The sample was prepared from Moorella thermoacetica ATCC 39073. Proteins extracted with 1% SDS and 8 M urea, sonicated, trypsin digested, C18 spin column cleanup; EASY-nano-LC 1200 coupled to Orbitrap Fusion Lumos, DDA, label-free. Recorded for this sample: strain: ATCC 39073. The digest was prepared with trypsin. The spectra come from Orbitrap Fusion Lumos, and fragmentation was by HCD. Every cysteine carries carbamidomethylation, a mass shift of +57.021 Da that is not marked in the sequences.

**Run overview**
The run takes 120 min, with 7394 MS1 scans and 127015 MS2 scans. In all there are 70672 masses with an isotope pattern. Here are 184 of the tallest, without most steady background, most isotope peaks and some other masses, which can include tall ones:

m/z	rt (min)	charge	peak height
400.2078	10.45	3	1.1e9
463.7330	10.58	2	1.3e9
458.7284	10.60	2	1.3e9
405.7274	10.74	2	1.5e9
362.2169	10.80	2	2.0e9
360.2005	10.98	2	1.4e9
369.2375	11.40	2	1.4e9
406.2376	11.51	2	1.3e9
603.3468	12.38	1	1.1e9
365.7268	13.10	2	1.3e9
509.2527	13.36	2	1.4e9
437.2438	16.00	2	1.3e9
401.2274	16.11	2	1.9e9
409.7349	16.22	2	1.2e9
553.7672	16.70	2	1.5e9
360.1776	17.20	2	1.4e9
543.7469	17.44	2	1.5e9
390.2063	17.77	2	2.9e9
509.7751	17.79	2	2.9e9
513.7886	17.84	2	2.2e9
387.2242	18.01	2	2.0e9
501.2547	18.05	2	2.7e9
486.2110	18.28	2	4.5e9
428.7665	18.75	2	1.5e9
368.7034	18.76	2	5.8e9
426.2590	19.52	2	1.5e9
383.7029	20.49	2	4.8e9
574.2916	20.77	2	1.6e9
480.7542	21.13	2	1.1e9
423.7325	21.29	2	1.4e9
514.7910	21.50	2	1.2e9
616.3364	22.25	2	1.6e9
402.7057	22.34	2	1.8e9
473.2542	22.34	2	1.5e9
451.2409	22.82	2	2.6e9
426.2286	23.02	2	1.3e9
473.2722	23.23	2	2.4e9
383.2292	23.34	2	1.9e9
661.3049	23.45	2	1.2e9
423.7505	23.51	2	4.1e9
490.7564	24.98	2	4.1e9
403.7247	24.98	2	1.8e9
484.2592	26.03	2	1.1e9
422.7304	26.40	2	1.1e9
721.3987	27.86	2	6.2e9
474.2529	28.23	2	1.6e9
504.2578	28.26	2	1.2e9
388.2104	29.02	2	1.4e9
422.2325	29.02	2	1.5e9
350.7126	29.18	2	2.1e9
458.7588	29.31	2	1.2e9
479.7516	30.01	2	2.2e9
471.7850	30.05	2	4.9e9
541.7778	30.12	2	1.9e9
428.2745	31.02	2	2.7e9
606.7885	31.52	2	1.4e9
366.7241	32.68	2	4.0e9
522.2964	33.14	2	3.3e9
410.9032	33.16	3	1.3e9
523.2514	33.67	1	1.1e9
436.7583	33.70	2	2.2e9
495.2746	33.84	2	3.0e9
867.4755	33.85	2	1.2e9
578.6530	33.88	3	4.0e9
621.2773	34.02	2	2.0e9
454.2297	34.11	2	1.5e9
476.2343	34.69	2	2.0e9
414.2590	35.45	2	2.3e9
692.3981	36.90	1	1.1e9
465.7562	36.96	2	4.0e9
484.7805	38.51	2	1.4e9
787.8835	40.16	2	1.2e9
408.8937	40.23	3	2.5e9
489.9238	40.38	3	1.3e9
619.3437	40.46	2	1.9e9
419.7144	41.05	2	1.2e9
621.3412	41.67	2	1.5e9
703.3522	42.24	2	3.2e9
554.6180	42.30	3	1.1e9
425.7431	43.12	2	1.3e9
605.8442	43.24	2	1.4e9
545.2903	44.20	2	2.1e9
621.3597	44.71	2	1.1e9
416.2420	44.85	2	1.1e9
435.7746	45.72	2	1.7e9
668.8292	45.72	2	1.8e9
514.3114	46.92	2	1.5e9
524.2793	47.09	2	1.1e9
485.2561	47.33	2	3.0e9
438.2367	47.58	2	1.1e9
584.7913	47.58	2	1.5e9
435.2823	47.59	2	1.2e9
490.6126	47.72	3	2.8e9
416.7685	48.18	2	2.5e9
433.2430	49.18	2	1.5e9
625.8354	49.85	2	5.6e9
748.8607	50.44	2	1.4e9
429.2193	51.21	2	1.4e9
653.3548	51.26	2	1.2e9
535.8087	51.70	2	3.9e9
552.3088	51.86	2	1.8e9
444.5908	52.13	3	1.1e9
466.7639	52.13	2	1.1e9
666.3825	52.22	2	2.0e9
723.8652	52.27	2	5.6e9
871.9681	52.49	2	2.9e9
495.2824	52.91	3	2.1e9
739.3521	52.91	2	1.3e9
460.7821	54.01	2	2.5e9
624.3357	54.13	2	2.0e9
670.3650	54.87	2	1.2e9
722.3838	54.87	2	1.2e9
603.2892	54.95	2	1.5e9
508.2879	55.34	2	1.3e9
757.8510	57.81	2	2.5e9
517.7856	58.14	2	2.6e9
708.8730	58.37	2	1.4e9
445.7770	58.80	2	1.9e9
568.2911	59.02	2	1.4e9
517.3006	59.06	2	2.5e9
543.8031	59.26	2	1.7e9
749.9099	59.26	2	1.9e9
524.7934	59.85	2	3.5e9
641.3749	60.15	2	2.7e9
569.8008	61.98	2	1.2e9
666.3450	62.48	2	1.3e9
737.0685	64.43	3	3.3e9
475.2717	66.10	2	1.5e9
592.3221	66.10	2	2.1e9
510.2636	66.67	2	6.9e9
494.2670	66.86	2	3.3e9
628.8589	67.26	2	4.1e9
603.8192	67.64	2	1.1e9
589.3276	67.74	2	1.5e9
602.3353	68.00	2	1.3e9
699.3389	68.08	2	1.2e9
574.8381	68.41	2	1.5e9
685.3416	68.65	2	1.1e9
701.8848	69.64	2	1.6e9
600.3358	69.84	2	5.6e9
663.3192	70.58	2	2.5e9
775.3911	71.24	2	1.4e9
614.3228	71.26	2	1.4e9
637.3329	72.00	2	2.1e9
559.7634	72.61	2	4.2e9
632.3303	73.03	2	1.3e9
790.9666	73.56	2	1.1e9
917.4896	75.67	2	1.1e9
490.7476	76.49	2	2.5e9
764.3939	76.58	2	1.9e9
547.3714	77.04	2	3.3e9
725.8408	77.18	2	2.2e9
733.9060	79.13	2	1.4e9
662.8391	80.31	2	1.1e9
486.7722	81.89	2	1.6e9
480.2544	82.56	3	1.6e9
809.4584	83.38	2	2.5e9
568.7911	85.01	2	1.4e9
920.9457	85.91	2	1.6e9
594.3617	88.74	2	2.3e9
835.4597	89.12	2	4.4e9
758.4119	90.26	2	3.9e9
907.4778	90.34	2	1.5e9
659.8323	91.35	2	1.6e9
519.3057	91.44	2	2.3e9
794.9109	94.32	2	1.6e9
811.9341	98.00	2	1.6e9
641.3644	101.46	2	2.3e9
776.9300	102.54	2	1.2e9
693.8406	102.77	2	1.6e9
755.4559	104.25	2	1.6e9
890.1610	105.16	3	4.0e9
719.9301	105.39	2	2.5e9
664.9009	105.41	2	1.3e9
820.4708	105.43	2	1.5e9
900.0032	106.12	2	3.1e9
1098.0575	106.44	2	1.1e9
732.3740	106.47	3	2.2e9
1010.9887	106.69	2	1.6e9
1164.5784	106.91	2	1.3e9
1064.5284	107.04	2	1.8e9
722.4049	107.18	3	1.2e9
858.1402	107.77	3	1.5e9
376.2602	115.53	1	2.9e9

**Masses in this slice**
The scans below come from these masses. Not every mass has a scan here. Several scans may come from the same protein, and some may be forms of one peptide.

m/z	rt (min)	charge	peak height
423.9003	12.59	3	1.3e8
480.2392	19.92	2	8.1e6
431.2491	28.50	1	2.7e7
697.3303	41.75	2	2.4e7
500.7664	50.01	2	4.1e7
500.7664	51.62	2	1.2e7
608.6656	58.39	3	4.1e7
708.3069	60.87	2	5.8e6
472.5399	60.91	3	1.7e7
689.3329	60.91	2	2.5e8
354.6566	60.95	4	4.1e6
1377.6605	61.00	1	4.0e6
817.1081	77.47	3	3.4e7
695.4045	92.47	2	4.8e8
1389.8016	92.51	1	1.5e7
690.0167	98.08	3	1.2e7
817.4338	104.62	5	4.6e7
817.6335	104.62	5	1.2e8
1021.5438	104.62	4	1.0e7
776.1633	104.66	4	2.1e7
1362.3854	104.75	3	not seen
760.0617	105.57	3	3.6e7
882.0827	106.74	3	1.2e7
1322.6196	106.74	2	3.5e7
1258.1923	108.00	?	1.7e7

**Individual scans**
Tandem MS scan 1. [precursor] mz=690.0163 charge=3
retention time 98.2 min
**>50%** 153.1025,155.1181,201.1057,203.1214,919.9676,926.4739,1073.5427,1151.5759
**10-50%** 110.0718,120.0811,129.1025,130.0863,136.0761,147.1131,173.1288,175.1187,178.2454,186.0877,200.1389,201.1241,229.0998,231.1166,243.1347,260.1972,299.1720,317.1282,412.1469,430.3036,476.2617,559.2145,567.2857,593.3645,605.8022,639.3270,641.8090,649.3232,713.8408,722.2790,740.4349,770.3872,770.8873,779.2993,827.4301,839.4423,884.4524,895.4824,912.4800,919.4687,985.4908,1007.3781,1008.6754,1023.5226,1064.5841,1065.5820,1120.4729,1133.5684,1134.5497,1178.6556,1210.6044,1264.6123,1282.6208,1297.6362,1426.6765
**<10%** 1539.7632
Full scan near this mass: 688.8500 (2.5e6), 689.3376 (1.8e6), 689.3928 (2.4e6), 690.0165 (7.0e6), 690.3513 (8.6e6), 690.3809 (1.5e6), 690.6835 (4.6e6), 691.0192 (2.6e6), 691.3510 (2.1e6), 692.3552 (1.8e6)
Matched peaks:
y1+ +R: 175.1187
y4+ +GPF: 476.2617
y5+ +Y: 639.3270
y7+ +SL: 839.4423
y8+ +S: 926.4739
y9+ +F: 1073.5427
y10+ +H: 1210.6044
y10++: 605.8022
y11+ +S: 1297.6362
y11++: 649.3232
y12+ +E: 1426.6765
y12++: 713.8408
y13+ +I: 1539.7632
y13++: 770.3872
y16++ +ANL: 919.4687
b2+ +VM: 231.1166
a2+: 203.1214
internal ANL: 299.1720
internal MAN: 317.1282
imm. H: 110.0718
imm. F: 120.0811
imm. Y: 136.0761
y13++ M+1: 770.8873
Top hit: VMANLIESHFSSLYGPFR
How sure: confident
Other candidates: -
From: glucose-6-phosphate isomerase (Moth_0508, Q2RL51)

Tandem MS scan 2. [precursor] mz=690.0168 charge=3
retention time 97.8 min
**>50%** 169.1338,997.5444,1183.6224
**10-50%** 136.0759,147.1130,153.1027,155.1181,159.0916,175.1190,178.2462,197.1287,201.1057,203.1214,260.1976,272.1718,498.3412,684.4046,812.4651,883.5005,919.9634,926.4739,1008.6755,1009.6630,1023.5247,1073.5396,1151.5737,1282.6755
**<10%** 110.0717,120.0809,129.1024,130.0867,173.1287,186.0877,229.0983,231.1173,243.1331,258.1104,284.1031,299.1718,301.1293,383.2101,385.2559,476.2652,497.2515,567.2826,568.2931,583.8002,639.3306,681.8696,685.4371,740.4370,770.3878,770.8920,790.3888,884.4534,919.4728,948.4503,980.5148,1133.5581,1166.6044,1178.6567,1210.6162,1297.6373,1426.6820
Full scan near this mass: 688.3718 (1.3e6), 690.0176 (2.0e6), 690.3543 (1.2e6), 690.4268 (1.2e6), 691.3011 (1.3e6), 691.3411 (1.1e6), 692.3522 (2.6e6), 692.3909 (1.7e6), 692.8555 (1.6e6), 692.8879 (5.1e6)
Same precursor as scan 1 and at about the same time. Recurring here: that scan's y5+, y8+, y9+, y10+, y11+, y12+, y13++ and y16++.
Matched peaks:
y1+ +R: 175.1190
y4+ +GPF: 476.2652
y5+ +Y: 639.3306
y8+ +SSL: 926.4739
y9+ +F: 1073.5396
y10+ +H: 1210.6162
y11+ +S: 1297.6373
y12+ +E: 1426.6820
y13++ +I: 770.3878
y16++ +ANL: 919.4728
b2+ +VM: 231.1173
a2+: 203.1214
imm. H: 110.0717
imm. F: 120.0809
imm. Y: 136.0759
y13++ M+1: 770.8920
Top hit: VMANLIESHFSSLYGPFR
How sure: fairly confident
Other candidates: -
From: glucose-6-phosphate isomerase (Moth_0508, Q2RL51)

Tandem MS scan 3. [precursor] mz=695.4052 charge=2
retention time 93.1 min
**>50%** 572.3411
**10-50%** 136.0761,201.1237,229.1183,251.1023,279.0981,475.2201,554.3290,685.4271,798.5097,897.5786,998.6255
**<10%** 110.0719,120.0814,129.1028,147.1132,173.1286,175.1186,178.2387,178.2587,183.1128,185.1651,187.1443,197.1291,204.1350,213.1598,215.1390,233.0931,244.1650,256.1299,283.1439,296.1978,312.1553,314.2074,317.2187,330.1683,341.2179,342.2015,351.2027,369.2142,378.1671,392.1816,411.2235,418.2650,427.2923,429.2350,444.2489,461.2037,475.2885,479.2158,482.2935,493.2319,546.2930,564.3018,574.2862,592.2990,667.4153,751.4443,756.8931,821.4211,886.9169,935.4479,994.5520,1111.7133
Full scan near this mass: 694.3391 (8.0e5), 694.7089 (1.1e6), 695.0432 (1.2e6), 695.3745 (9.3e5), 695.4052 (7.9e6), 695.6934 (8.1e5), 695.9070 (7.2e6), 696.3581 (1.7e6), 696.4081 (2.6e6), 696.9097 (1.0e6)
Matched peaks:
y1+ +K: 147.1132
y2+ +G: 204.1350
y3+ +I: 317.2187
y4+ +T: 418.2650
y5+ +G: 475.2885
y6+ +P: 572.3411
y7+ +L: 685.4271
y8+ +I: 798.5097
y9+ +V: 897.5786
y10+ +T: 998.6255
y11+ +I: 1111.7133
b2+ +YD: 279.0981
b3+ +I: 392.1816
b4+ +T: 493.2319
b5+ +V: 592.2990
y1-H2O+: 129.1028
y6-H2O+: 554.3290
y7-H2O+: 667.4153
b4-H2O+: 475.2201
b5-H2O+: 574.2862
a2+: 251.1023
a5+: 564.3018
internal TV-CO: 173.1286
internal TV-H2O: 183.1128
internal VI-CO: 185.1651
internal IT-CO: 187.1443
internal IT-H2O: 197.1291
internal TV: 201.1237
internal VI: 213.1598
internal IT: 215.1390
internal DI: 229.1183
internal PGT: 256.1299
internal ITV-H2O: 296.1978
internal DIT-H2O: 312.1553
internal ITV: 314.2074
internal DIT: 330.1683
internal LPGT: 369.2142
internal ITVI: 427.2923
internal DITV: 429.2350
imm. Y: 136.0761
Top hit: YDITVILPGTIGK
How sure: confident
Other candidates: -
From: glucose-6-phosphate isomerase (Moth_0508, Q2RL51)

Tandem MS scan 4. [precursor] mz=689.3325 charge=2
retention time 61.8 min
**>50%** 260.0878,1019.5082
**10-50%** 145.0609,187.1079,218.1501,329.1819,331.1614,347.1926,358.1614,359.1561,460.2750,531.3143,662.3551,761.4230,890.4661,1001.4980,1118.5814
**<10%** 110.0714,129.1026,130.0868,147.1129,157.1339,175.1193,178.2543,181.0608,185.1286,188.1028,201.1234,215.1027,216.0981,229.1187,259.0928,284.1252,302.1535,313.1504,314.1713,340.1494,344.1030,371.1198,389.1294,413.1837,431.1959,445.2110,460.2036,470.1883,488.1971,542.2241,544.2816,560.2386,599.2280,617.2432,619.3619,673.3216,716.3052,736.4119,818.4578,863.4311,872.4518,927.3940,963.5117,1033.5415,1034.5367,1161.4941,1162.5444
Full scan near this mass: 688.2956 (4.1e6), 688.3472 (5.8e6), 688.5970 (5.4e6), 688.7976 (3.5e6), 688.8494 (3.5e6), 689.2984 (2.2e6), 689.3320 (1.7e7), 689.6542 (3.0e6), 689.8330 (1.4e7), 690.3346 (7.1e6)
Matched peaks:
y1+ +K: 147.1129
y2+ +A: 218.1501
y3+ +E: 347.1926
y4+ +I: 460.2750
y5+ +A: 531.3143
y6+ +M: 662.3551
y7+ +V: 761.4230
y8+ +E: 890.4661
y9+ +E: 1019.5082
y10+ +V: 1118.5814
b2+ +SG: 145.0609
b3+ +D: 260.0878
b4+ +V: 359.1561
b5+ +E: 488.1971
b6+ +E: 617.2432
b7+ +V: 716.3052
y1-H2O+: 129.1026
y1-NH3+: 130.0868
y2-NH3+: 201.1234
y3-H2O+: 329.1819
y8-H2O+: 872.4518
y9-H2O+: 1001.4980
b5-H2O+: 470.1883
b6-H2O+: 599.2280
a4+: 331.1614
a5+: 460.2036
internal AI-CO: 157.1339
internal AI: 185.1286
internal DV-CO: 187.1079
internal DV: 215.1027
internal VE: 229.1187
internal EE: 259.0928
internal VMA: 302.1535
internal AIE: 314.1713
internal VEE-H2O: 340.1494
internal VEE: 358.1614
internal EVMA: 431.1959
internal MAIE: 445.2110
Top hit: SGDVEEVMAIEAK
How sure: confident
Other candidates: -
From: glucose-6-phosphate isomerase (Moth_0508, Q2RL51)

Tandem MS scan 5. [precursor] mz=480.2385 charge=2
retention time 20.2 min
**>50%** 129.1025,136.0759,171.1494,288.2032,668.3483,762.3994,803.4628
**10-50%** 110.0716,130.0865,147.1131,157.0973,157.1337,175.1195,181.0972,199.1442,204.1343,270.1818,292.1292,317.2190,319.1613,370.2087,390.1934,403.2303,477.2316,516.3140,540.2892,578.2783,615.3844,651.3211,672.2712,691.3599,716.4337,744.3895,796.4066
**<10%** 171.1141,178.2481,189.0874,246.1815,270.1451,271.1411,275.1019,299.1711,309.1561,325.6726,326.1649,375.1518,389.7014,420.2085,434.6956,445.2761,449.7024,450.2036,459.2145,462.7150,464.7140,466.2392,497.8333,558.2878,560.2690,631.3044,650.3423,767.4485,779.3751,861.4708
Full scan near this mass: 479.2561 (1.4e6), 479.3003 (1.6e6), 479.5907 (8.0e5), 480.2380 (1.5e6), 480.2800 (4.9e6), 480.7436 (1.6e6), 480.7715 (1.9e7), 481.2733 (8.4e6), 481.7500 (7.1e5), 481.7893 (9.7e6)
Matched peaks:
y1+ +R: 175.1195
y2+ +I: 288.2032
y3+ +D: 403.2303
y4+ +H: 540.2892
y5+ +Q: 668.3483
y6+ +Q: 796.4066
b2+ +YQ: 292.1292
b5+ +QHD: 672.2712
y5-H2O+: 650.3423
y5-NH3+: 651.3211
y5-H2O++: 325.6726
y5-NH3++: 326.1649
y6-NH3+: 779.3751
y6-H2O++: 389.7014
y6-NH3++: 390.1934
b2-NH3+: 275.1019
imm. H: 110.0716
imm. Y: 136.0759
Top hit: YQQHDIR
How sure: confident
Other candidates: -
From: glucose-6-phosphate isomerase (Moth_0508, Q2RL51)

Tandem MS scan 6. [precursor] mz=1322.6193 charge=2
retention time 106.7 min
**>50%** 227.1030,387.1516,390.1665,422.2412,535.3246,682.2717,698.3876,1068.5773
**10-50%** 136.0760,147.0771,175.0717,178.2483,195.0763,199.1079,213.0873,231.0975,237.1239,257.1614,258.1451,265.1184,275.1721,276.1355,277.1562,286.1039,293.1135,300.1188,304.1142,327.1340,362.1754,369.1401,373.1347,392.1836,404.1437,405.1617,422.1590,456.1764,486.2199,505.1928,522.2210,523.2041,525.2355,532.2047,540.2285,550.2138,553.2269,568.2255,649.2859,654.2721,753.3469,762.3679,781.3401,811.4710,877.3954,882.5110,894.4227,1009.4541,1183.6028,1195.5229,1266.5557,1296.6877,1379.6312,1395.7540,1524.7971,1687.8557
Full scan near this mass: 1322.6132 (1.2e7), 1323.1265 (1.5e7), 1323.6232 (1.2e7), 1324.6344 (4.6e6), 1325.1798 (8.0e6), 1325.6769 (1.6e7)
Matched peaks:
y2+ +QK: 275.1721
y3+ +F: 422.2412
y4+ +L: 535.3246
y5+ +Y: 698.3876
y6+ +I: 811.4710
y7+ +A: 882.5110
y9+ +GE: 1068.5773
y10+ +D: 1183.6028
y11+ +L: 1296.6877
y12+ +V: 1395.7540
y13+ +E: 1524.7971
y14+ +Y: 1687.8557
b2+ +SS: 175.0717
b3+ +E: 304.1142
b4+ +T: 405.1617
b5+ +Y: 568.2255
y2-H2O+: 257.1614
y2-NH3+: 258.1451
b3-H2O+: 286.1039
b4-H2O+: 387.1516
b5-H2O+: 550.2138
a2+: 147.0771
a5+: 540.2285
internal PE-CO: 199.1079
internal ET-H2O: 213.0873
internal PE: 227.1030
internal ET: 231.0975
internal TY-CO: 237.1239
internal TY: 265.1184
internal FQ: 276.1355
internal IY: 277.1562
internal EY: 293.1135
internal YY: 327.1340
internal DGEA: 373.1347
internal YPE: 390.1665
internal YEV: 392.1836
internal EYY: 456.1764
internal YPEY: 553.2269
internal PEYYE: 682.2717
internal PEYYEV: 781.3401
imm. Y: 136.0760
Top hit: SSETYPEYYEVLDGEAIYLFQK
How sure: confident
Other candidates: -
From: glucose-6-phosphate isomerase (Moth_0508, Q2RL51)

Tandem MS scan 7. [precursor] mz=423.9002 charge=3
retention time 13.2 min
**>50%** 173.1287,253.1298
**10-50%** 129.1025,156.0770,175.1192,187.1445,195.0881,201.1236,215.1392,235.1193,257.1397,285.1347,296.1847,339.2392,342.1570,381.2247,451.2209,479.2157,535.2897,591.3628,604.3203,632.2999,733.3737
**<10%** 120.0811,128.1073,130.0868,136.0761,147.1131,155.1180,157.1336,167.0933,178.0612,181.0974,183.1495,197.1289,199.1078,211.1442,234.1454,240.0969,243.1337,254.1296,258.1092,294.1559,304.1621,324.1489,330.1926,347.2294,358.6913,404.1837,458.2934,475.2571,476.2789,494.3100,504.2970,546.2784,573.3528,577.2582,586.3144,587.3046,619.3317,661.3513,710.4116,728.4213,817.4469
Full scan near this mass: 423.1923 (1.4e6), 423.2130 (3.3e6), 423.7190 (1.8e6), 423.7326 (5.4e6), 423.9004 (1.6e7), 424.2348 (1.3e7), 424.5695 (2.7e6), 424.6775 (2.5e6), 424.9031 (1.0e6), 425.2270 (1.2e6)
Matched peaks:
y1+ +H: 156.0770
y2+ +P: 253.1298
y3+ +K: 381.2247
y4+ +L: 494.3100
y5+ +P: 591.3628
y5++: 296.1847
y6+ +H: 728.4213
y9++ +GHF: 535.2897
b2+ +TV: 201.1236
y2-H2O+: 235.1193
a2+: 173.1287
internal VGH: 294.1559
internal PLK: 339.2392
internal GHF: 342.1570
internal GHFH: 479.2157
imm. F: 120.0811
Top hit: TVGHFHPLKPH
How sure: confident
Other candidates: -
From: glucose-6-phosphate isomerase (Moth_0508, Q2RL51)

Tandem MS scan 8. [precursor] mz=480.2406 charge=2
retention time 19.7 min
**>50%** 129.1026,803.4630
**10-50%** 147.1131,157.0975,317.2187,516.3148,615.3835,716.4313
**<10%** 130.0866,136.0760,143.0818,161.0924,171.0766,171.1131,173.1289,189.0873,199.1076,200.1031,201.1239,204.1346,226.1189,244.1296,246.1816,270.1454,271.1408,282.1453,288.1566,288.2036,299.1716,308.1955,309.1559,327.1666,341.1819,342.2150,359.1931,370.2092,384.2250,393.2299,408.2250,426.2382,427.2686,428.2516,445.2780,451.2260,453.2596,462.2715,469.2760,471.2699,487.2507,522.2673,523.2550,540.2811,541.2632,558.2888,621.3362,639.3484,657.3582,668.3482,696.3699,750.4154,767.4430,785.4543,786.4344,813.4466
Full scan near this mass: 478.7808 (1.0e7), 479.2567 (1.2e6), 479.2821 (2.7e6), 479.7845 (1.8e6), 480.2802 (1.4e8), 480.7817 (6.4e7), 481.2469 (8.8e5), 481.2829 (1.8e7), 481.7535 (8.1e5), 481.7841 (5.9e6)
Matched peaks:
y2+ +IR: 288.2036
y4+ +HD: 540.2811
y5+ +Q: 668.3482
y4-NH3+: 523.2550
imm. Y: 136.0760
Top hit: YQQHDIR
How sure: doubtful
Other candidates: -
From: glucose-6-phosphate isomerase (Moth_0508, Q2RL51), if the peptide is right

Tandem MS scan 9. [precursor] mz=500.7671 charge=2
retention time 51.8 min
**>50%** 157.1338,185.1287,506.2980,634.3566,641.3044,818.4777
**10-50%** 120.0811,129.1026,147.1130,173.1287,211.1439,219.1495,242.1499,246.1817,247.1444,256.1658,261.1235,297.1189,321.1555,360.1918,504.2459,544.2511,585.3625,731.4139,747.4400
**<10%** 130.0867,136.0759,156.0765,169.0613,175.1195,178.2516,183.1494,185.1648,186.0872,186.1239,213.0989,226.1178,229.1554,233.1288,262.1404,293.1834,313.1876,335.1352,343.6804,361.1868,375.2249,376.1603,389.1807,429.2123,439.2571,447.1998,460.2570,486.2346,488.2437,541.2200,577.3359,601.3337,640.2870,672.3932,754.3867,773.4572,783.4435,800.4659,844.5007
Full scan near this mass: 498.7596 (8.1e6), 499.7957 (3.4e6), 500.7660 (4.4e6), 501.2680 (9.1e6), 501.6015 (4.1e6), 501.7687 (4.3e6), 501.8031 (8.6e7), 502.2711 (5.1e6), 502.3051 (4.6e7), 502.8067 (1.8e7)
Matched peaks:
y1+ +H: 156.0765
y2+ +G: 213.0989
y3+ +Y: 376.1603
y4+ +A: 447.1998
y5+ +P: 544.2511
y6+ +P: 641.3044
y6++: 321.1555
y7+ +I: 754.3867
b2+ +VF: 247.1444
a2+: 219.1495
internal PAYG: 389.1807
internal PPAY: 429.2123
internal PPAYG: 486.2346
imm. F: 120.0811
imm. Y: 136.0759
Top hit: VFIPPAYGH
How sure: confident
Other candidates: -
From: glucose-6-phosphate isomerase (Moth_0508, Q2RL51)

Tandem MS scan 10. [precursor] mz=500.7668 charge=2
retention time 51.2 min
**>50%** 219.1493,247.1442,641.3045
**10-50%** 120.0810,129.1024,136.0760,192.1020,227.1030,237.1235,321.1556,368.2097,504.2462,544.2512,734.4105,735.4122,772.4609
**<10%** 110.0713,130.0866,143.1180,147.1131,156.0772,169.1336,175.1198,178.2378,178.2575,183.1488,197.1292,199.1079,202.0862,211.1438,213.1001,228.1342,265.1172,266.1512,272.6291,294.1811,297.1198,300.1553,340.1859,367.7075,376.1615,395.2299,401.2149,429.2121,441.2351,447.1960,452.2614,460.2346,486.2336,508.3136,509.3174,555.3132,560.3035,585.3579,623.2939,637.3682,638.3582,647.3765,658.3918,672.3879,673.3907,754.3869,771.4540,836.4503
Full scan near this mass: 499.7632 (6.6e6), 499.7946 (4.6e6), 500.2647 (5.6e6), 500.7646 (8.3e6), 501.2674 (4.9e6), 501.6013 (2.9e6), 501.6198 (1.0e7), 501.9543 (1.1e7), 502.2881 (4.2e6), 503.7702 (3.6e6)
Same precursor as scan 9. Shared peaks include scan 9's y1+, y2+, y3+, y4+, y5+, y6+, y6++ and y7+.
Matched peaks:
y1+ +H: 156.0772
y2+ +G: 213.1001
y3+ +Y: 376.1615
y4+ +A: 447.1960
y5+ +P: 544.2512
y5++: 272.6291
y6+ +P: 641.3045
y6++: 321.1556
y7+ +I: 754.3869
b2+ +VF: 247.1442
a2+: 219.1493
internal IP-CO: 183.1488
internal IP: 211.1438
internal PPA: 266.1512
internal PPAY: 429.2121
internal PPAYG: 486.2336
imm. H: 110.0713
imm. F: 120.0810
imm. Y: 136.0760
Top hit: VFIPPAYGH
How sure: confident
Other candidates: -
From: glucose-6-phosphate isomerase (Moth_0508, Q2RL51)

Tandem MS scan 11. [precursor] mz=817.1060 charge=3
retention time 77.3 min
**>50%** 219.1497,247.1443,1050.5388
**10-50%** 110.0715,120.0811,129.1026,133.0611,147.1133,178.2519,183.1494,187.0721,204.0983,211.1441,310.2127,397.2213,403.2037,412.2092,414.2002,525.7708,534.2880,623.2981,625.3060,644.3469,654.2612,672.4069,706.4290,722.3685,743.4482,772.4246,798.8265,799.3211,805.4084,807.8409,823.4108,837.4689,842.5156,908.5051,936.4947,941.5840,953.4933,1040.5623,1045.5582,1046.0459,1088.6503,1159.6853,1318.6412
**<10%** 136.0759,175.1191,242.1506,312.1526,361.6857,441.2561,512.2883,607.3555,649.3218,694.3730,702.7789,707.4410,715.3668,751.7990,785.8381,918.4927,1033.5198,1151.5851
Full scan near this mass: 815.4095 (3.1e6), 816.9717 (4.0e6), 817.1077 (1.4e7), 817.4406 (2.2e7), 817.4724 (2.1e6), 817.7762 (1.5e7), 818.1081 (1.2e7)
Matched peaks:
y1+ +N: 133.0611
y2+ +A: 204.0983
y6+: 644.3469
y10+: 1040.5623
y20++: 1045.5582
b2+ +VF: 247.1443
y2-NH3+: 187.0721
b6-H2O+: 607.3555
a2+: 219.1497
internal PLV: 310.2127
internal PGNK: 397.2213
internal PLVM: 441.2561
internal PLVMA: 512.2883
internal PPAYGH: 623.2981
imm. H: 110.0715
imm. F: 120.0811
imm. Y: 136.0759
Top hit: VFIPPAYGHVTINPGNKPLVMAN
How sure: fairly confident
Other candidates: -
From: glucose-6-phosphate isomerase (Moth_0508, Q2RL51)

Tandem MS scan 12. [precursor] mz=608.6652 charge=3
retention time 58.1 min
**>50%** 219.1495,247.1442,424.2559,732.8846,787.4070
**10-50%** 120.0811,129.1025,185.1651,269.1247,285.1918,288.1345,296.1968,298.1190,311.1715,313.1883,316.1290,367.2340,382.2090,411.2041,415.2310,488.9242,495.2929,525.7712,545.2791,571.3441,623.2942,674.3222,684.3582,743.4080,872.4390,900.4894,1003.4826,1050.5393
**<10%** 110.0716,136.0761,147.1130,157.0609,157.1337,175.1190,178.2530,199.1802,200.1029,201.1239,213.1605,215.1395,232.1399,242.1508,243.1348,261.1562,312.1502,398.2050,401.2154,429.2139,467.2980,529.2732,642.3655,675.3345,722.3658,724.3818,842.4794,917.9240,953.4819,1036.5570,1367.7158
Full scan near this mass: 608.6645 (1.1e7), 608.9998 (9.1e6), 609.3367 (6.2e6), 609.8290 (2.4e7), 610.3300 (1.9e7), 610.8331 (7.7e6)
Against scan 11, this peptide measures about 625.32 Da lighter. The peaks in common include that scan's b2+. Shifted by that mass, divided by the ion's charge: that scan's y10+ to 415.2310 (y4+ here), y20++ to 732.8846 (y14++ here).
Matched peaks:
y1+ +K: 147.1130
y2+ +N: 261.1562
y4+ +PG: 415.2310
y5+ +N: 529.2732
y7+ +TI: 743.4080
y8+ +V: 842.4794
y10+ +GH: 1036.5570
y13+ +PAY: 1367.7158
y13++: 684.3582
y14++ +P: 732.8846
y14+++: 488.9242
b2+ +VF: 247.1442
y1-H2O+: 129.1025
y4-NH3+: 398.2050
a2+: 219.1495
internal NPG: 269.1247
internal INPG: 382.2090
internal PPAY: 429.2139
internal PPAYGH: 623.2942
imm. H: 110.0716
imm. F: 120.0811
imm. Y: 136.0761
Top hit: VFIPPAYGHVTINPGNK
How sure: confident
Other candidates: -
From: glucose-6-phosphate isomerase (Moth_0508, Q2RL51)

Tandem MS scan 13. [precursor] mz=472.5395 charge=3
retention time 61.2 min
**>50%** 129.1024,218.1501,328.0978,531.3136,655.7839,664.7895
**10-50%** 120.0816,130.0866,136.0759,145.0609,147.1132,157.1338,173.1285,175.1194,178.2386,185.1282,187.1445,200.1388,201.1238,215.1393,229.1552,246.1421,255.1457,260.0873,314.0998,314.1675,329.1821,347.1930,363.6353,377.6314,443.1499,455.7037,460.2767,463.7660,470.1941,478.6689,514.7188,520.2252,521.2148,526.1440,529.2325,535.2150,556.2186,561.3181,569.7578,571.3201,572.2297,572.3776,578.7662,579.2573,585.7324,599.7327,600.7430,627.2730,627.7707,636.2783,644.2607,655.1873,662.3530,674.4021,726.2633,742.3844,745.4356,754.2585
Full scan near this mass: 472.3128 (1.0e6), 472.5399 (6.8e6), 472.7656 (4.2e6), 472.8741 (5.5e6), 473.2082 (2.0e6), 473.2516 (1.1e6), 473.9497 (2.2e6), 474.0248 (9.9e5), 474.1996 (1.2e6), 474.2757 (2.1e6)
Compared with scan 4, the neutral mass is about 37.95 Da heavier. The peaks in common include scan 4's b2+, b3+, y1+, y2+, y3+, y4+, y5+ and y6+. Shifted by that mass: scan 4's b5+ to 526.1440, b6+ to 655.1873, b7+ to 754.2585.
Matched peaks:
y1+ +K: 147.1132
y2+ +A: 218.1501
y3+ +E: 347.1930
y4+ +I: 460.2767
y5+ +A: 531.3136
y6+ +M: 662.3530
y9++ +E(+37.95)EV: 529.2325
y10++ +V: 578.7662
y11++ +D: 636.2783
y12++ +G: 664.7895
b2+ +SG: 145.0609
b3+ +D: 260.0873
b5+ +VE(+37.95): 526.1440
b6+ +E: 655.1873
b7+ +V: 754.2585
y1-H2O+: 129.1024
y1-NH3+: 130.0866
y2-H2O+: 200.1388
y2-NH3+: 201.1238
y3-H2O+: 329.1821
y9-H2O++: 520.2252
y10-H2O++: 569.7578
y11-H2O++: 627.2730
y11-NH3++: 627.7707
y12-H2O++: 655.7839
a7+: 726.2633
internal AI-CO: 157.1338
internal AI: 185.1282
Top hit: SGDVEEVMAIEAK with a calcium ion in place of two protons (+37.947 Da); the site is not settled
How sure: fairly confident
Other candidates: -
From: glucose-6-phosphate isomerase (Moth_0508, Q2RL51)

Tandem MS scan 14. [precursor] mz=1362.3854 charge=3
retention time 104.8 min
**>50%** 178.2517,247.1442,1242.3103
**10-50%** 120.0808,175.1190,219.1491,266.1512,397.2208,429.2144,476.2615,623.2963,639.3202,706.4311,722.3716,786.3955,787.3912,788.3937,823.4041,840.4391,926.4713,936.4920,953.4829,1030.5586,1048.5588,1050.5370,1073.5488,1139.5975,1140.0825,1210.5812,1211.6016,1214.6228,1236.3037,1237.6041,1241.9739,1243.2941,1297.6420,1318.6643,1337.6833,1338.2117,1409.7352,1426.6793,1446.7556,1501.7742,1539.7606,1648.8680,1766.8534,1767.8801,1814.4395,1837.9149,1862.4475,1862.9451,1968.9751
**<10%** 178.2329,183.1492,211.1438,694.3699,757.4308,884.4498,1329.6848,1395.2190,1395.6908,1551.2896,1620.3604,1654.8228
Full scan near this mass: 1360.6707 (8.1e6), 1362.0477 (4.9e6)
Matched peaks:
y1+ +R: 175.1190
y4+ +GPF: 476.2615
y5+ +Y: 639.3202
y8+ +SSL: 926.4713
y9+ +F: 1073.5488
y10+ +H: 1210.5812
y11+ +S: 1297.6420
y12+ +E: 1426.6793
y13+ +I: 1539.7606
y15+ +NL: 1766.8534
y16+ +A: 1837.9149
y17+ +M: 1968.9751
y20++ +PLV: 1139.5975
y24++: 1337.6833
y27++ +TIN: 1501.7742
y28++ +V: 1551.2896
y34++: 1862.4475
y34+++: 1241.9739
b2+ +VF: 247.1442
b13+: 1409.7352
a2+: 219.1491
internal PPA: 266.1512
internal PGNK: 397.2208
internal PPAY: 429.2144
internal PPAYGH: 623.2963
imm. F: 120.0808
y34+++ M+1: 1242.3103
y34++ M+1: 1862.9451
Top hit: VFIPPAYGHVTINPGNKPLVMANLIESHFSSLYGPFR picked at isotope +2
How sure: fairly confident
Other candidates: -
From: glucose-6-phosphate isomerase (Moth_0508, Q2RL51)

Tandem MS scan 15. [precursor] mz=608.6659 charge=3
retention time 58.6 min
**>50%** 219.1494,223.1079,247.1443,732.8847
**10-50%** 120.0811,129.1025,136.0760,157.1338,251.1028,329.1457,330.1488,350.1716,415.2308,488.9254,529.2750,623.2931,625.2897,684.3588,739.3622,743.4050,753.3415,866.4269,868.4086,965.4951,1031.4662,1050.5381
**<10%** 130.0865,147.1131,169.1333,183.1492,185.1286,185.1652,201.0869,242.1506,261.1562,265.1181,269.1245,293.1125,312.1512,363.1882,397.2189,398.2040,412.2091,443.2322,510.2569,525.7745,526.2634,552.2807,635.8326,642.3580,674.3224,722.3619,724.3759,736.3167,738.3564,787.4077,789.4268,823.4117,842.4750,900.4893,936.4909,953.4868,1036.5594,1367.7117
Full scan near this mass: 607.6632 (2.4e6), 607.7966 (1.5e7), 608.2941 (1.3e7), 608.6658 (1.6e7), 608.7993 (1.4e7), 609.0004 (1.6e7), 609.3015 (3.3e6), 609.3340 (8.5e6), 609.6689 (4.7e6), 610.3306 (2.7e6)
Same precursor as scan 12 and at about the same time. The peaks in common include that scan's y5+, y7+, y8+, y10+, y13+, y13++, y14++ and y14+++.
Matched peaks:
y1+ +K: 147.1131
y2+ +N: 261.1562
y4+ +PG: 415.2308
y5+ +N: 529.2750
y6+ +I: 642.3580
y7+ +T: 743.4050
y8+ +V: 842.4750
y10+ +GH: 1036.5594
y12++ +AY: 635.8326
y13+ +P: 1367.7117
y13++: 684.3588
y14++ +P: 732.8847
y14+++: 488.9254
y15++ +I: 789.4268
b2+ +VF: 247.1443
y1-H2O+: 129.1025
y1-NH3+: 130.0865
y4-H2O+: 397.2189
y4-NH3+: 398.2040
y14-NH3++: 724.3759
a2+: 219.1494
internal NPG: 269.1245
internal PPAYGH: 623.2931
imm. F: 120.0811
imm. Y: 136.0760
Top hit: VFIPPAYGHVTINPGNK
How sure: confident
Other candidates: -
From: glucose-6-phosphate isomerase (Moth_0508, Q2RL51)

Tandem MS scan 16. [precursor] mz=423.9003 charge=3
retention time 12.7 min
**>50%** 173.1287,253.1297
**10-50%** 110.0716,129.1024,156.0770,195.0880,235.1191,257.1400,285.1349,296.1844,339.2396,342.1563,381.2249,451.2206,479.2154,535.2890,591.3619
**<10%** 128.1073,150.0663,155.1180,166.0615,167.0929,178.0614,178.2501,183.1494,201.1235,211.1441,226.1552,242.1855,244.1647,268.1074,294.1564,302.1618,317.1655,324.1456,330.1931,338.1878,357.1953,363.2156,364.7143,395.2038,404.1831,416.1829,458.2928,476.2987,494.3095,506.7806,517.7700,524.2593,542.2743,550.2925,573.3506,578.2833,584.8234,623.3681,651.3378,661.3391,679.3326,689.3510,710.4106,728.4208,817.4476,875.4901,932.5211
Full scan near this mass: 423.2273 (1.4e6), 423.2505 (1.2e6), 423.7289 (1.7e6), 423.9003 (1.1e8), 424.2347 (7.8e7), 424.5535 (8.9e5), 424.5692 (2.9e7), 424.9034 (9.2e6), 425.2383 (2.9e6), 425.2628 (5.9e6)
Same precursor as scan 7 and at about the same time. Recurring here: scan 7's y1+, y2+, y3+, y4+, y5+, y5++, y6+ and y9++.
Matched peaks:
y1+ +H: 156.0770
y2+ +P: 253.1297
y3+ +K: 381.2249
y4+ +L: 494.3095
y5+ +P: 591.3619
y5++: 296.1844
y6+ +H: 728.4208
y6++: 364.7143
y7+ +F: 875.4901
y8++ +H: 506.7806
y8+++: 338.1878
y9++ +G: 535.2890
y9+++: 357.1953
y10++ +V: 584.8234
b2+ +TV: 201.1235
b4+ +GH: 395.2038
b5+ +F: 542.2743
b6+ +H: 679.3326
y2-H2O+: 235.1191
y3-H2O+: 363.2156
y4-H2O+: 476.2987
b5-H2O+: 524.2593
a2+: 173.1287
a6+: 651.3378
internal GH-CO: 167.0929
internal PL-CO: 183.1494
internal GH: 195.0880
internal PL: 211.1441
internal KP: 226.1552
internal LK: 242.1855
internal HF-CO: 257.1400
internal HF: 285.1349
internal VGH: 294.1564
internal PLK: 339.2396
internal GHF: 342.1563
internal GHFH: 479.2154
imm. H: 110.0716
Top hit: TVGHFHPLKPH
How sure: confident
Other candidates: -
From: glucose-6-phosphate isomerase (Moth_0508, Q2RL51)

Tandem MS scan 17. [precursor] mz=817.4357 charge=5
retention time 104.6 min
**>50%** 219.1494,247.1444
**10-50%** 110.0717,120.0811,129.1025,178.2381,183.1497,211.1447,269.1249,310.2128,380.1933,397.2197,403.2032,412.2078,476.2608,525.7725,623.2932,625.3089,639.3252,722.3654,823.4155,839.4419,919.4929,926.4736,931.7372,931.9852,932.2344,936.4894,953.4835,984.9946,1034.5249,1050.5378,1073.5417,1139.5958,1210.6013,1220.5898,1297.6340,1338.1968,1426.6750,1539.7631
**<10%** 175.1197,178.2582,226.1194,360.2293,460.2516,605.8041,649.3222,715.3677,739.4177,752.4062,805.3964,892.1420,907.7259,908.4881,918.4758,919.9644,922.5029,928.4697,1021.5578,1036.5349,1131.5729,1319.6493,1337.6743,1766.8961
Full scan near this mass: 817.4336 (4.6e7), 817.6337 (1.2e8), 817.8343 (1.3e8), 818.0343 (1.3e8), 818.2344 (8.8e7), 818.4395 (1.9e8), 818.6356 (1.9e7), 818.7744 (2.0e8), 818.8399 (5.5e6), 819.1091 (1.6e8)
Compared with scan 2, this peptide measures about 2015.11 Da heavier. The peaks in common include scan 2's y1+, y4+, y5+, y8+, y9+, y10+, y11+ and y12+.
Matched peaks:
y1+ +R: 175.1197
y4+ +GPF: 476.2608
y5+ +Y: 639.3252
y6+ +L: 752.4062
y7+ +S: 839.4419
y8+ +S: 926.4736
y9+ +F: 1073.5417
y10+ +H: 1210.6013
y10++: 605.8041
y11+ +S: 1297.6340
y11++: 649.3222
y12+ +E: 1426.6750
y13+ +I: 1539.7631
y15+ +NL: 1766.8961
y17++ +MA: 984.9946
y18++ +V: 1034.5249
y20++ +PL: 1139.5958
y24+++: 892.1420
b2+ +VF: 247.1444
b3+ +I: 360.2293
a2+: 219.1494
internal IP-CO: 183.1497
internal IP: 211.1447
internal NPG: 269.1249
internal PLV: 310.2128
internal PGNK: 397.2197
internal PPAYGH: 623.2932
internal PAYGHV: 625.3089
imm. H: 110.0717
imm. F: 120.0811
Top hit: VFIPPAYGHVTINPGNKPLVMANLIESHFSSLYGPFR
How sure: confident
Other candidates: -
From: glucose-6-phosphate isomerase (Moth_0508, Q2RL51)

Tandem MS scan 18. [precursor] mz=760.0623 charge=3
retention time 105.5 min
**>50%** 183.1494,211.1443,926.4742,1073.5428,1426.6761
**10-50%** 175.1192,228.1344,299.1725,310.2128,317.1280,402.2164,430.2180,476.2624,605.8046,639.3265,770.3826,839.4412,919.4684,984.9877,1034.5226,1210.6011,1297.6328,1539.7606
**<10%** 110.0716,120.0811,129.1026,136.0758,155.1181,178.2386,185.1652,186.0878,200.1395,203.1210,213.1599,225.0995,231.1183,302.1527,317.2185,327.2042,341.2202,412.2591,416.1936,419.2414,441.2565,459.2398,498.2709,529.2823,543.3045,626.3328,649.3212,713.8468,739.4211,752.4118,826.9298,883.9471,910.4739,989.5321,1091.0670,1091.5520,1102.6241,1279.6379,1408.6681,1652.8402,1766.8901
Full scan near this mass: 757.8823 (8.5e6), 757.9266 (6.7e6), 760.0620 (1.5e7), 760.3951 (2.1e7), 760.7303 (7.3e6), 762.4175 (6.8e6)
Compared with scan 2, the neutral mass is about 210.14 Da heavier. The peaks in common include that scan's y5+, y8+, y9+, y10+, y11+, y12+, y13++ and y16++. Moved by the same mass: that scan's b2+ to 441.2565 (b4+ here).
Matched peaks:
y1+ +R: 175.1192
y3+ +PF: 419.2414
y4+ +G: 476.2624
y5+ +Y: 639.3265
y6+ +L: 752.4118
y7+ +S: 839.4412
y8+ +S: 926.4742
y9+ +F: 1073.5428
y10+ +H: 1210.6011
y10++: 605.8046
y11+ +S: 1297.6328
y11++: 649.3212
y12+ +E: 1426.6761
y12++: 713.8468
y13+ +I: 1539.7606
y13++: 770.3826
y14+ +L: 1652.8402
y14++: 826.9298
y15+ +N: 1766.8901
y15++: 883.9471
y16++ +A: 919.4684
y17++ +M: 984.9877
y18++ +V: 1034.5226
y19++ +L: 1091.0670
b2+ +PL: 211.1443
b3+ +V: 310.2128
b4+ +M: 441.2565
b6+ +AN: 626.3328
b7+ +L: 739.4211
y3-NH3+: 402.2164
y4-NH3+: 459.2398
y12-H2O+: 1408.6681
a2+: 183.1494
internal LV-CO: 185.1652
internal AN: 186.0878
internal NL-CO: 200.1395
internal VM-CO: 203.1210
internal LV: 213.1599
internal SH: 225.0995
internal NL: 228.1344
internal VM: 231.1183
internal ANL: 299.1725
internal VMA: 302.1527
internal MAN: 317.1280
internal NLI: 341.2202
internal ANLI: 412.2591
internal VMAN: 416.1936
imm. H: 110.0716
imm. F: 120.0811
imm. Y: 136.0758
Top hit: PLVMANLIESHFSSLYGPFR
How sure: confident
Other candidates: -
From: glucose-6-phosphate isomerase (Moth_0508, Q2RL51)

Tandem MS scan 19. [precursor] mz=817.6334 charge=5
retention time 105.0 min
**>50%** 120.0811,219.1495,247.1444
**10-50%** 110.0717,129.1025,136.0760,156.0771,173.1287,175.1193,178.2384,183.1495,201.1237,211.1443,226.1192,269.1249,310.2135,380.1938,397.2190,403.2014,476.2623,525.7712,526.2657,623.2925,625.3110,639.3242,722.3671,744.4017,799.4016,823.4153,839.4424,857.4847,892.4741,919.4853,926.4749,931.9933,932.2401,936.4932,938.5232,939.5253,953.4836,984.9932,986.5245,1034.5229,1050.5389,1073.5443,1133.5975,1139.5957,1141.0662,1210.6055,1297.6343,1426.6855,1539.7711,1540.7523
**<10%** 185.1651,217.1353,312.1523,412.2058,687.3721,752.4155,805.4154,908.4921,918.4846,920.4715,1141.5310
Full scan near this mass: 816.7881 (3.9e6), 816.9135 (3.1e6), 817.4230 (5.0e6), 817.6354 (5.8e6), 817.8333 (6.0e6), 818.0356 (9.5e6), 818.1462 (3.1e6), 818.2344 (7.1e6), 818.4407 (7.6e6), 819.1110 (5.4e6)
Matched peaks:
y1+ +R: 175.1193
y4+ +GPF: 476.2623
y5+ +Y: 639.3242
y6+ +L: 752.4155
y7+ +S: 839.4424
y8+ +S: 926.4749
y9+ +F: 1073.5443
y10+ +H: 1210.6055
y11+ +S: 1297.6343
y12+ +E: 1426.6855
y13+ +I: 1539.7711
y17++: 984.9932
y18++ +V: 1034.5229
y20++ +PL: 1139.5957
b2+ +VF: 247.1444
a2+: 219.1495
internal VT-CO: 173.1287
internal IP-CO: 183.1495
internal VT: 201.1237
internal IP: 211.1443
internal NPG: 269.1249
internal PLV: 310.2135
internal PGNK: 397.2190
internal PPAYGH: 623.2925
internal PAYGHV: 625.3110
imm. H: 110.0717
imm. F: 120.0811
imm. Y: 136.0760
Top hit: VFIPPAYGHVTINPGNKPLVMANLIESHFSSLYGPFR picked at isotope +1
How sure: leaning
Other candidates: VFIPPAYGHVTIN(+0.98)PGNKPLVMANLIESHFSSLYGPFR, doubtful
The 1 Da shift has two readings: isotope or deamidation.
From: glucose-6-phosphate isomerase (Moth_0508, Q2RL51)

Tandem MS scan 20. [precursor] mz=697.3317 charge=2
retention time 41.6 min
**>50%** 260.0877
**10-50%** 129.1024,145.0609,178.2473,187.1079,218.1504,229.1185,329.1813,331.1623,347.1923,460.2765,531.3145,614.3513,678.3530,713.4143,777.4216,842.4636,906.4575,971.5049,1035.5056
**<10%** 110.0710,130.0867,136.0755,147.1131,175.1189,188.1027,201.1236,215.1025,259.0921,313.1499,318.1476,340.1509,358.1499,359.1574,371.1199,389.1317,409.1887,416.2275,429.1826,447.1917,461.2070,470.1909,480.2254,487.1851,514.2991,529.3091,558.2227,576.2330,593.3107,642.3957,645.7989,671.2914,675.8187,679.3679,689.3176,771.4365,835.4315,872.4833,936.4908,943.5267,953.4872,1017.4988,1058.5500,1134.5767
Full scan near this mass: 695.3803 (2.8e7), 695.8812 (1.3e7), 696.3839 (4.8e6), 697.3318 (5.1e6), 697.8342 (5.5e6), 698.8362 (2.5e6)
Against scan 4, this peptide measures about 16.00 Da heavier. Shared peaks include that scan's b2+, b3+, b4+, y1+, y2+, y3+, y4+ and y5+. Shifted by that mass: scan 4's y6+ to 678.3530, y7+ to 777.4216, y8+ to 906.4575, y9+ to 1035.5056, y10+ to 1134.5767.
Matched peaks:
y1+ +K: 147.1131
y2+ +A: 218.1504
y3+ +E: 347.1923
y4+ +I: 460.2765
y5+ +A: 531.3145
y6+ +M(+15.99): 678.3530
y7+ +V: 777.4216
y8+ +E: 906.4575
y9+ +E: 1035.5056
y10+ +V: 1134.5767
b2+ +SG: 145.0609
b3+ +D: 260.0877
b4+ +V: 359.1574
y1-H2O+: 129.1024
y1-NH3+: 130.0867
y2-NH3+: 201.1236
y3-H2O+: 329.1813
y6-CH4SO+: 614.3513
y6-NH3++: 331.1623
y8-CH4SO+: 842.4636
y9-CH4SO+: 971.5049
y9-H2O+: 1017.4988
b5-H2O+: 470.1909
internal DV-CO: 187.1079
internal DV: 215.1025
internal VE: 229.1185
internal EE: 259.0921
internal VM(+15.99)A: 318.1476
internal EVM(+15.99)A: 447.1917
internal M(+15.99)AIE: 461.2070
Top hit: SGDVEEVM(+15.99)AIEAK
How sure: confident
Other candidates: -
From: glucose-6-phosphate isomerase (Moth_0508, Q2RL51)
Probable co-eluting peptide: SGQDATELIASM(+15.99)R, 2+, precursor 697.83. Ions: y1+ 175.1189, y3+ 409.1887, y4+ 480.2254, y5+ 593.3107, y7+ 835.4315

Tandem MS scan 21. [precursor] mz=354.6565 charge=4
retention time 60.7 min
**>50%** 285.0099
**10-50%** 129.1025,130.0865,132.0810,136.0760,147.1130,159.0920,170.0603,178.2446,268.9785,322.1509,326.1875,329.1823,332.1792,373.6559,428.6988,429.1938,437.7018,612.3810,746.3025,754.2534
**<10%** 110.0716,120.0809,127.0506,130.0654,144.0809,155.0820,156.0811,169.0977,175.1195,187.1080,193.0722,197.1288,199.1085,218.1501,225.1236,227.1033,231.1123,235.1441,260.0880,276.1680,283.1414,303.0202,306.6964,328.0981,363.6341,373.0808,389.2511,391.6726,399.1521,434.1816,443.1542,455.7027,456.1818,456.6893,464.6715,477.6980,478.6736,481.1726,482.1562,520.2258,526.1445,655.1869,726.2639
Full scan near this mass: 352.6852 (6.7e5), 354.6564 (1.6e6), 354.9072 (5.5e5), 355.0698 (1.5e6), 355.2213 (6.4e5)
Matched peaks:
y1+ +K: 147.1130
y2+ +A: 218.1501
b3+ +SGD: 260.0880
b5+ +VE(+37.95): 526.1445
b6+ +E: 655.1869
b7+ +V: 754.2534
y1-H2O+: 129.1025
y1-NH3+: 130.0865
y3-H2O+: 329.1823
y9-H2O++: 520.2258
b2-H2O+: 127.0506
a7+: 726.2639
Top hit: SGDVEEVMAIEAK with a calcium ion in place of two protons (+37.947 Da); the site is not settled
How sure: tentative
Other candidates: -
From: glucose-6-phosphate isomerase (Moth_0508, Q2RL51), if the peptide is right

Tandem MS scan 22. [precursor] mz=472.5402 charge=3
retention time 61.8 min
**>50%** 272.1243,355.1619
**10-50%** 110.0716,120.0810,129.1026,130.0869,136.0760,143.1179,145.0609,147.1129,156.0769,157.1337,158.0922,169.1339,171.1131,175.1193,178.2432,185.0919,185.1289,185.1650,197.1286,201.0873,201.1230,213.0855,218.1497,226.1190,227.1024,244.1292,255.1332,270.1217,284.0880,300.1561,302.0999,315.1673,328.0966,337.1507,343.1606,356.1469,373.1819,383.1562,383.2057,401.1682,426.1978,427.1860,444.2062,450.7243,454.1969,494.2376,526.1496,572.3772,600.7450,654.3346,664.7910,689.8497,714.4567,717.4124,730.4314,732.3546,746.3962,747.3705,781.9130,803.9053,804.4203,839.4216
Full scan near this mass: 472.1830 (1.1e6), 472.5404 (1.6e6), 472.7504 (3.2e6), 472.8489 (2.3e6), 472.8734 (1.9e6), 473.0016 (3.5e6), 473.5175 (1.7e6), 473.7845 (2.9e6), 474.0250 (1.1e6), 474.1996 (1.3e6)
Matched peaks:
y1+ +K: 147.1129
y2+ +A: 218.1497
y12++: 664.7910
b2+ +SG: 145.0609
b5+ +DVE(+37.95): 526.1496
y1-H2O+: 129.1026
y1-NH3+: 130.0869
y2-NH3+: 201.1230
Top hit: SGDVEEVMAIEAK with a calcium ion in place of two protons (+37.947 Da) (unlocalised)
How sure: tentative
Other candidates: -
From: glucose-6-phosphate isomerase (Moth_0508, Q2RL51), if the peptide is right

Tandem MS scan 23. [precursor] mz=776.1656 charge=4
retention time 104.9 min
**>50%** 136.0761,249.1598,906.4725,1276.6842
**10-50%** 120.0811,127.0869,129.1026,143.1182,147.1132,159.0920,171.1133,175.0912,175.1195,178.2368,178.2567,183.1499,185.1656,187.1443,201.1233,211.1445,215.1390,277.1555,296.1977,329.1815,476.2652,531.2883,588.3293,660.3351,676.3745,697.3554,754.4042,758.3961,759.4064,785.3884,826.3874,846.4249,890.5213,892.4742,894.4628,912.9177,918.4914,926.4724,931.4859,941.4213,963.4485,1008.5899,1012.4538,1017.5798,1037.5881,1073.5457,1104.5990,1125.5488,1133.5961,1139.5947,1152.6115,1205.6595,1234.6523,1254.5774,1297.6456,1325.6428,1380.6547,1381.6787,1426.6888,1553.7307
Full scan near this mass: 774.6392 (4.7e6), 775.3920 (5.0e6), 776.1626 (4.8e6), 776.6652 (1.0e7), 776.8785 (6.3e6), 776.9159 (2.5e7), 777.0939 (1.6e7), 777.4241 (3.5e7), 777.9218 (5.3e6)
Compared with scan 18, this peptide measures about 823.47 Da heavier. The peaks in common include scan 18's y1+, y4+, y8+, y9+, y11+ and y12+.
Matched peaks:
y1+ +R: 175.1195
y4+ +GPF: 476.2652
y8+: 926.4724
y9+ +F: 1073.5457
y11+ +SH: 1297.6456
y12+ +E: 1426.6888
y20++: 1139.5947
b2+ +VT: 201.1233
b3-H2O+: 296.1977
b10-NH3+: 1017.5798
internal TIN: 329.1815
imm. F: 120.0811
imm. Y: 136.0761
Top hit: VTINPGNKPLVMANLIESHFSSLYGPFR
How sure: fairly confident
Other candidates: -
From: glucose-6-phosphate isomerase (Moth_0508, Q2RL51)

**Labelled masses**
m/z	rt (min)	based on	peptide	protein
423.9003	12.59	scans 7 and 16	TVGHFHPLKPH	glucose-6-phosphate isomerase (Q2RL51)
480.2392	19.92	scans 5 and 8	YQQHDIR	glucose-6-phosphate isomerase (Q2RL51)
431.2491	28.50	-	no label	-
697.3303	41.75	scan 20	SGDVEEVM(+15.99)AIEAK	glucose-6-phosphate isomerase (Q2RL51)
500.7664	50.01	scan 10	VFIPPAYGH	glucose-6-phosphate isomerase (Q2RL51)
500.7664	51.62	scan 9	VFIPPAYGH	glucose-6-phosphate isomerase (Q2RL51)
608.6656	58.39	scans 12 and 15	VFIPPAYGHVTINPGNK	glucose-6-phosphate isomerase (Q2RL51)
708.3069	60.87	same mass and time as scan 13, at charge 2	SGDVEEVMAIEAK and a calcium ion in place of two protons (+37.947 Da), position not fixed by the fragments	glucose-6-phosphate isomerase (Q2RL51)
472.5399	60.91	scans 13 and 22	SGDVEEVMAIEAK + a calcium ion in place of two protons (+37.947 Da) (site open)	glucose-6-phosphate isomerase (Q2RL51)
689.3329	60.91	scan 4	SGDVEEVMAIEAK	glucose-6-phosphate isomerase (Q2RL51)
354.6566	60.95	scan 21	SGDVEEVMAIEAK plus a calcium ion in place of two protons (+37.947 Da), site not determined (only a guess)	glucose-6-phosphate isomerase (Q2RL51), if the peptide is right
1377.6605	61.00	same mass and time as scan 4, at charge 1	SGDVEEVMAIEAK	glucose-6-phosphate isomerase (Q2RL51)
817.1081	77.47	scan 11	VFIPPAYGHVTINPGNKPLVMAN	glucose-6-phosphate isomerase (Q2RL51)
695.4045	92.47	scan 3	YDITVILPGTIGK	glucose-6-phosphate isomerase (Q2RL51)
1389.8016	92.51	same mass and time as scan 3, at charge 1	YDITVILPGTIGK	glucose-6-phosphate isomerase (Q2RL51)
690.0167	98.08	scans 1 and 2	VMANLIESHFSSLYGPFR	glucose-6-phosphate isomerase (Q2RL51)
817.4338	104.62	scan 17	VFIPPAYGHVTINPGNKPLVMANLIESHFSSLYGPFR	glucose-6-phosphate isomerase (Q2RL51)
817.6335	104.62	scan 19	VFIPPAYGHVTINPGNKPLVMANLIESHFSSLYGPFR picked at isotope +1 (uncertain)	glucose-6-phosphate isomerase (Q2RL51)
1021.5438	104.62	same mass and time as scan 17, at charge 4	VFIPPAYGHVTINPGNKPLVMANLIESHFSSLYGPFR	glucose-6-phosphate isomerase (Q2RL51)
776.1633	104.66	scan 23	VTINPGNKPLVMANLIESHFSSLYGPFR	glucose-6-phosphate isomerase (Q2RL51)
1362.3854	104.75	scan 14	VFIPPAYGHVTINPGNKPLVMANLIESHFSSLYGPFR picked at isotope +2	glucose-6-phosphate isomerase (Q2RL51)
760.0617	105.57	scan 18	PLVMANLIESHFSSLYGPFR	glucose-6-phosphate isomerase (Q2RL51)
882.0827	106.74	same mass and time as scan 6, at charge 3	SSETYPEYYEVLDGEAIYLFQK	glucose-6-phosphate isomerase (Q2RL51)
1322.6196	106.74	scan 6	SSETYPEYYEVLDGEAIYLFQK	glucose-6-phosphate isomerase (Q2RL51)
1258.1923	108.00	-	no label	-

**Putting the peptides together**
- Scans 1, 2, 3, 4, 5, 6, 7, 9, 10, 11, 12, 13, 14, 15, 16, 17, 18, 19, 20 and 23: 12 peptides of glucose-6-phosphate isomerase (Moth_0508, Q2RL51). These scans cover residues 65-84, 89-121, 125-137 and 142-178 of its 244 residues. Scans 8, 21 and 22 may belong here too.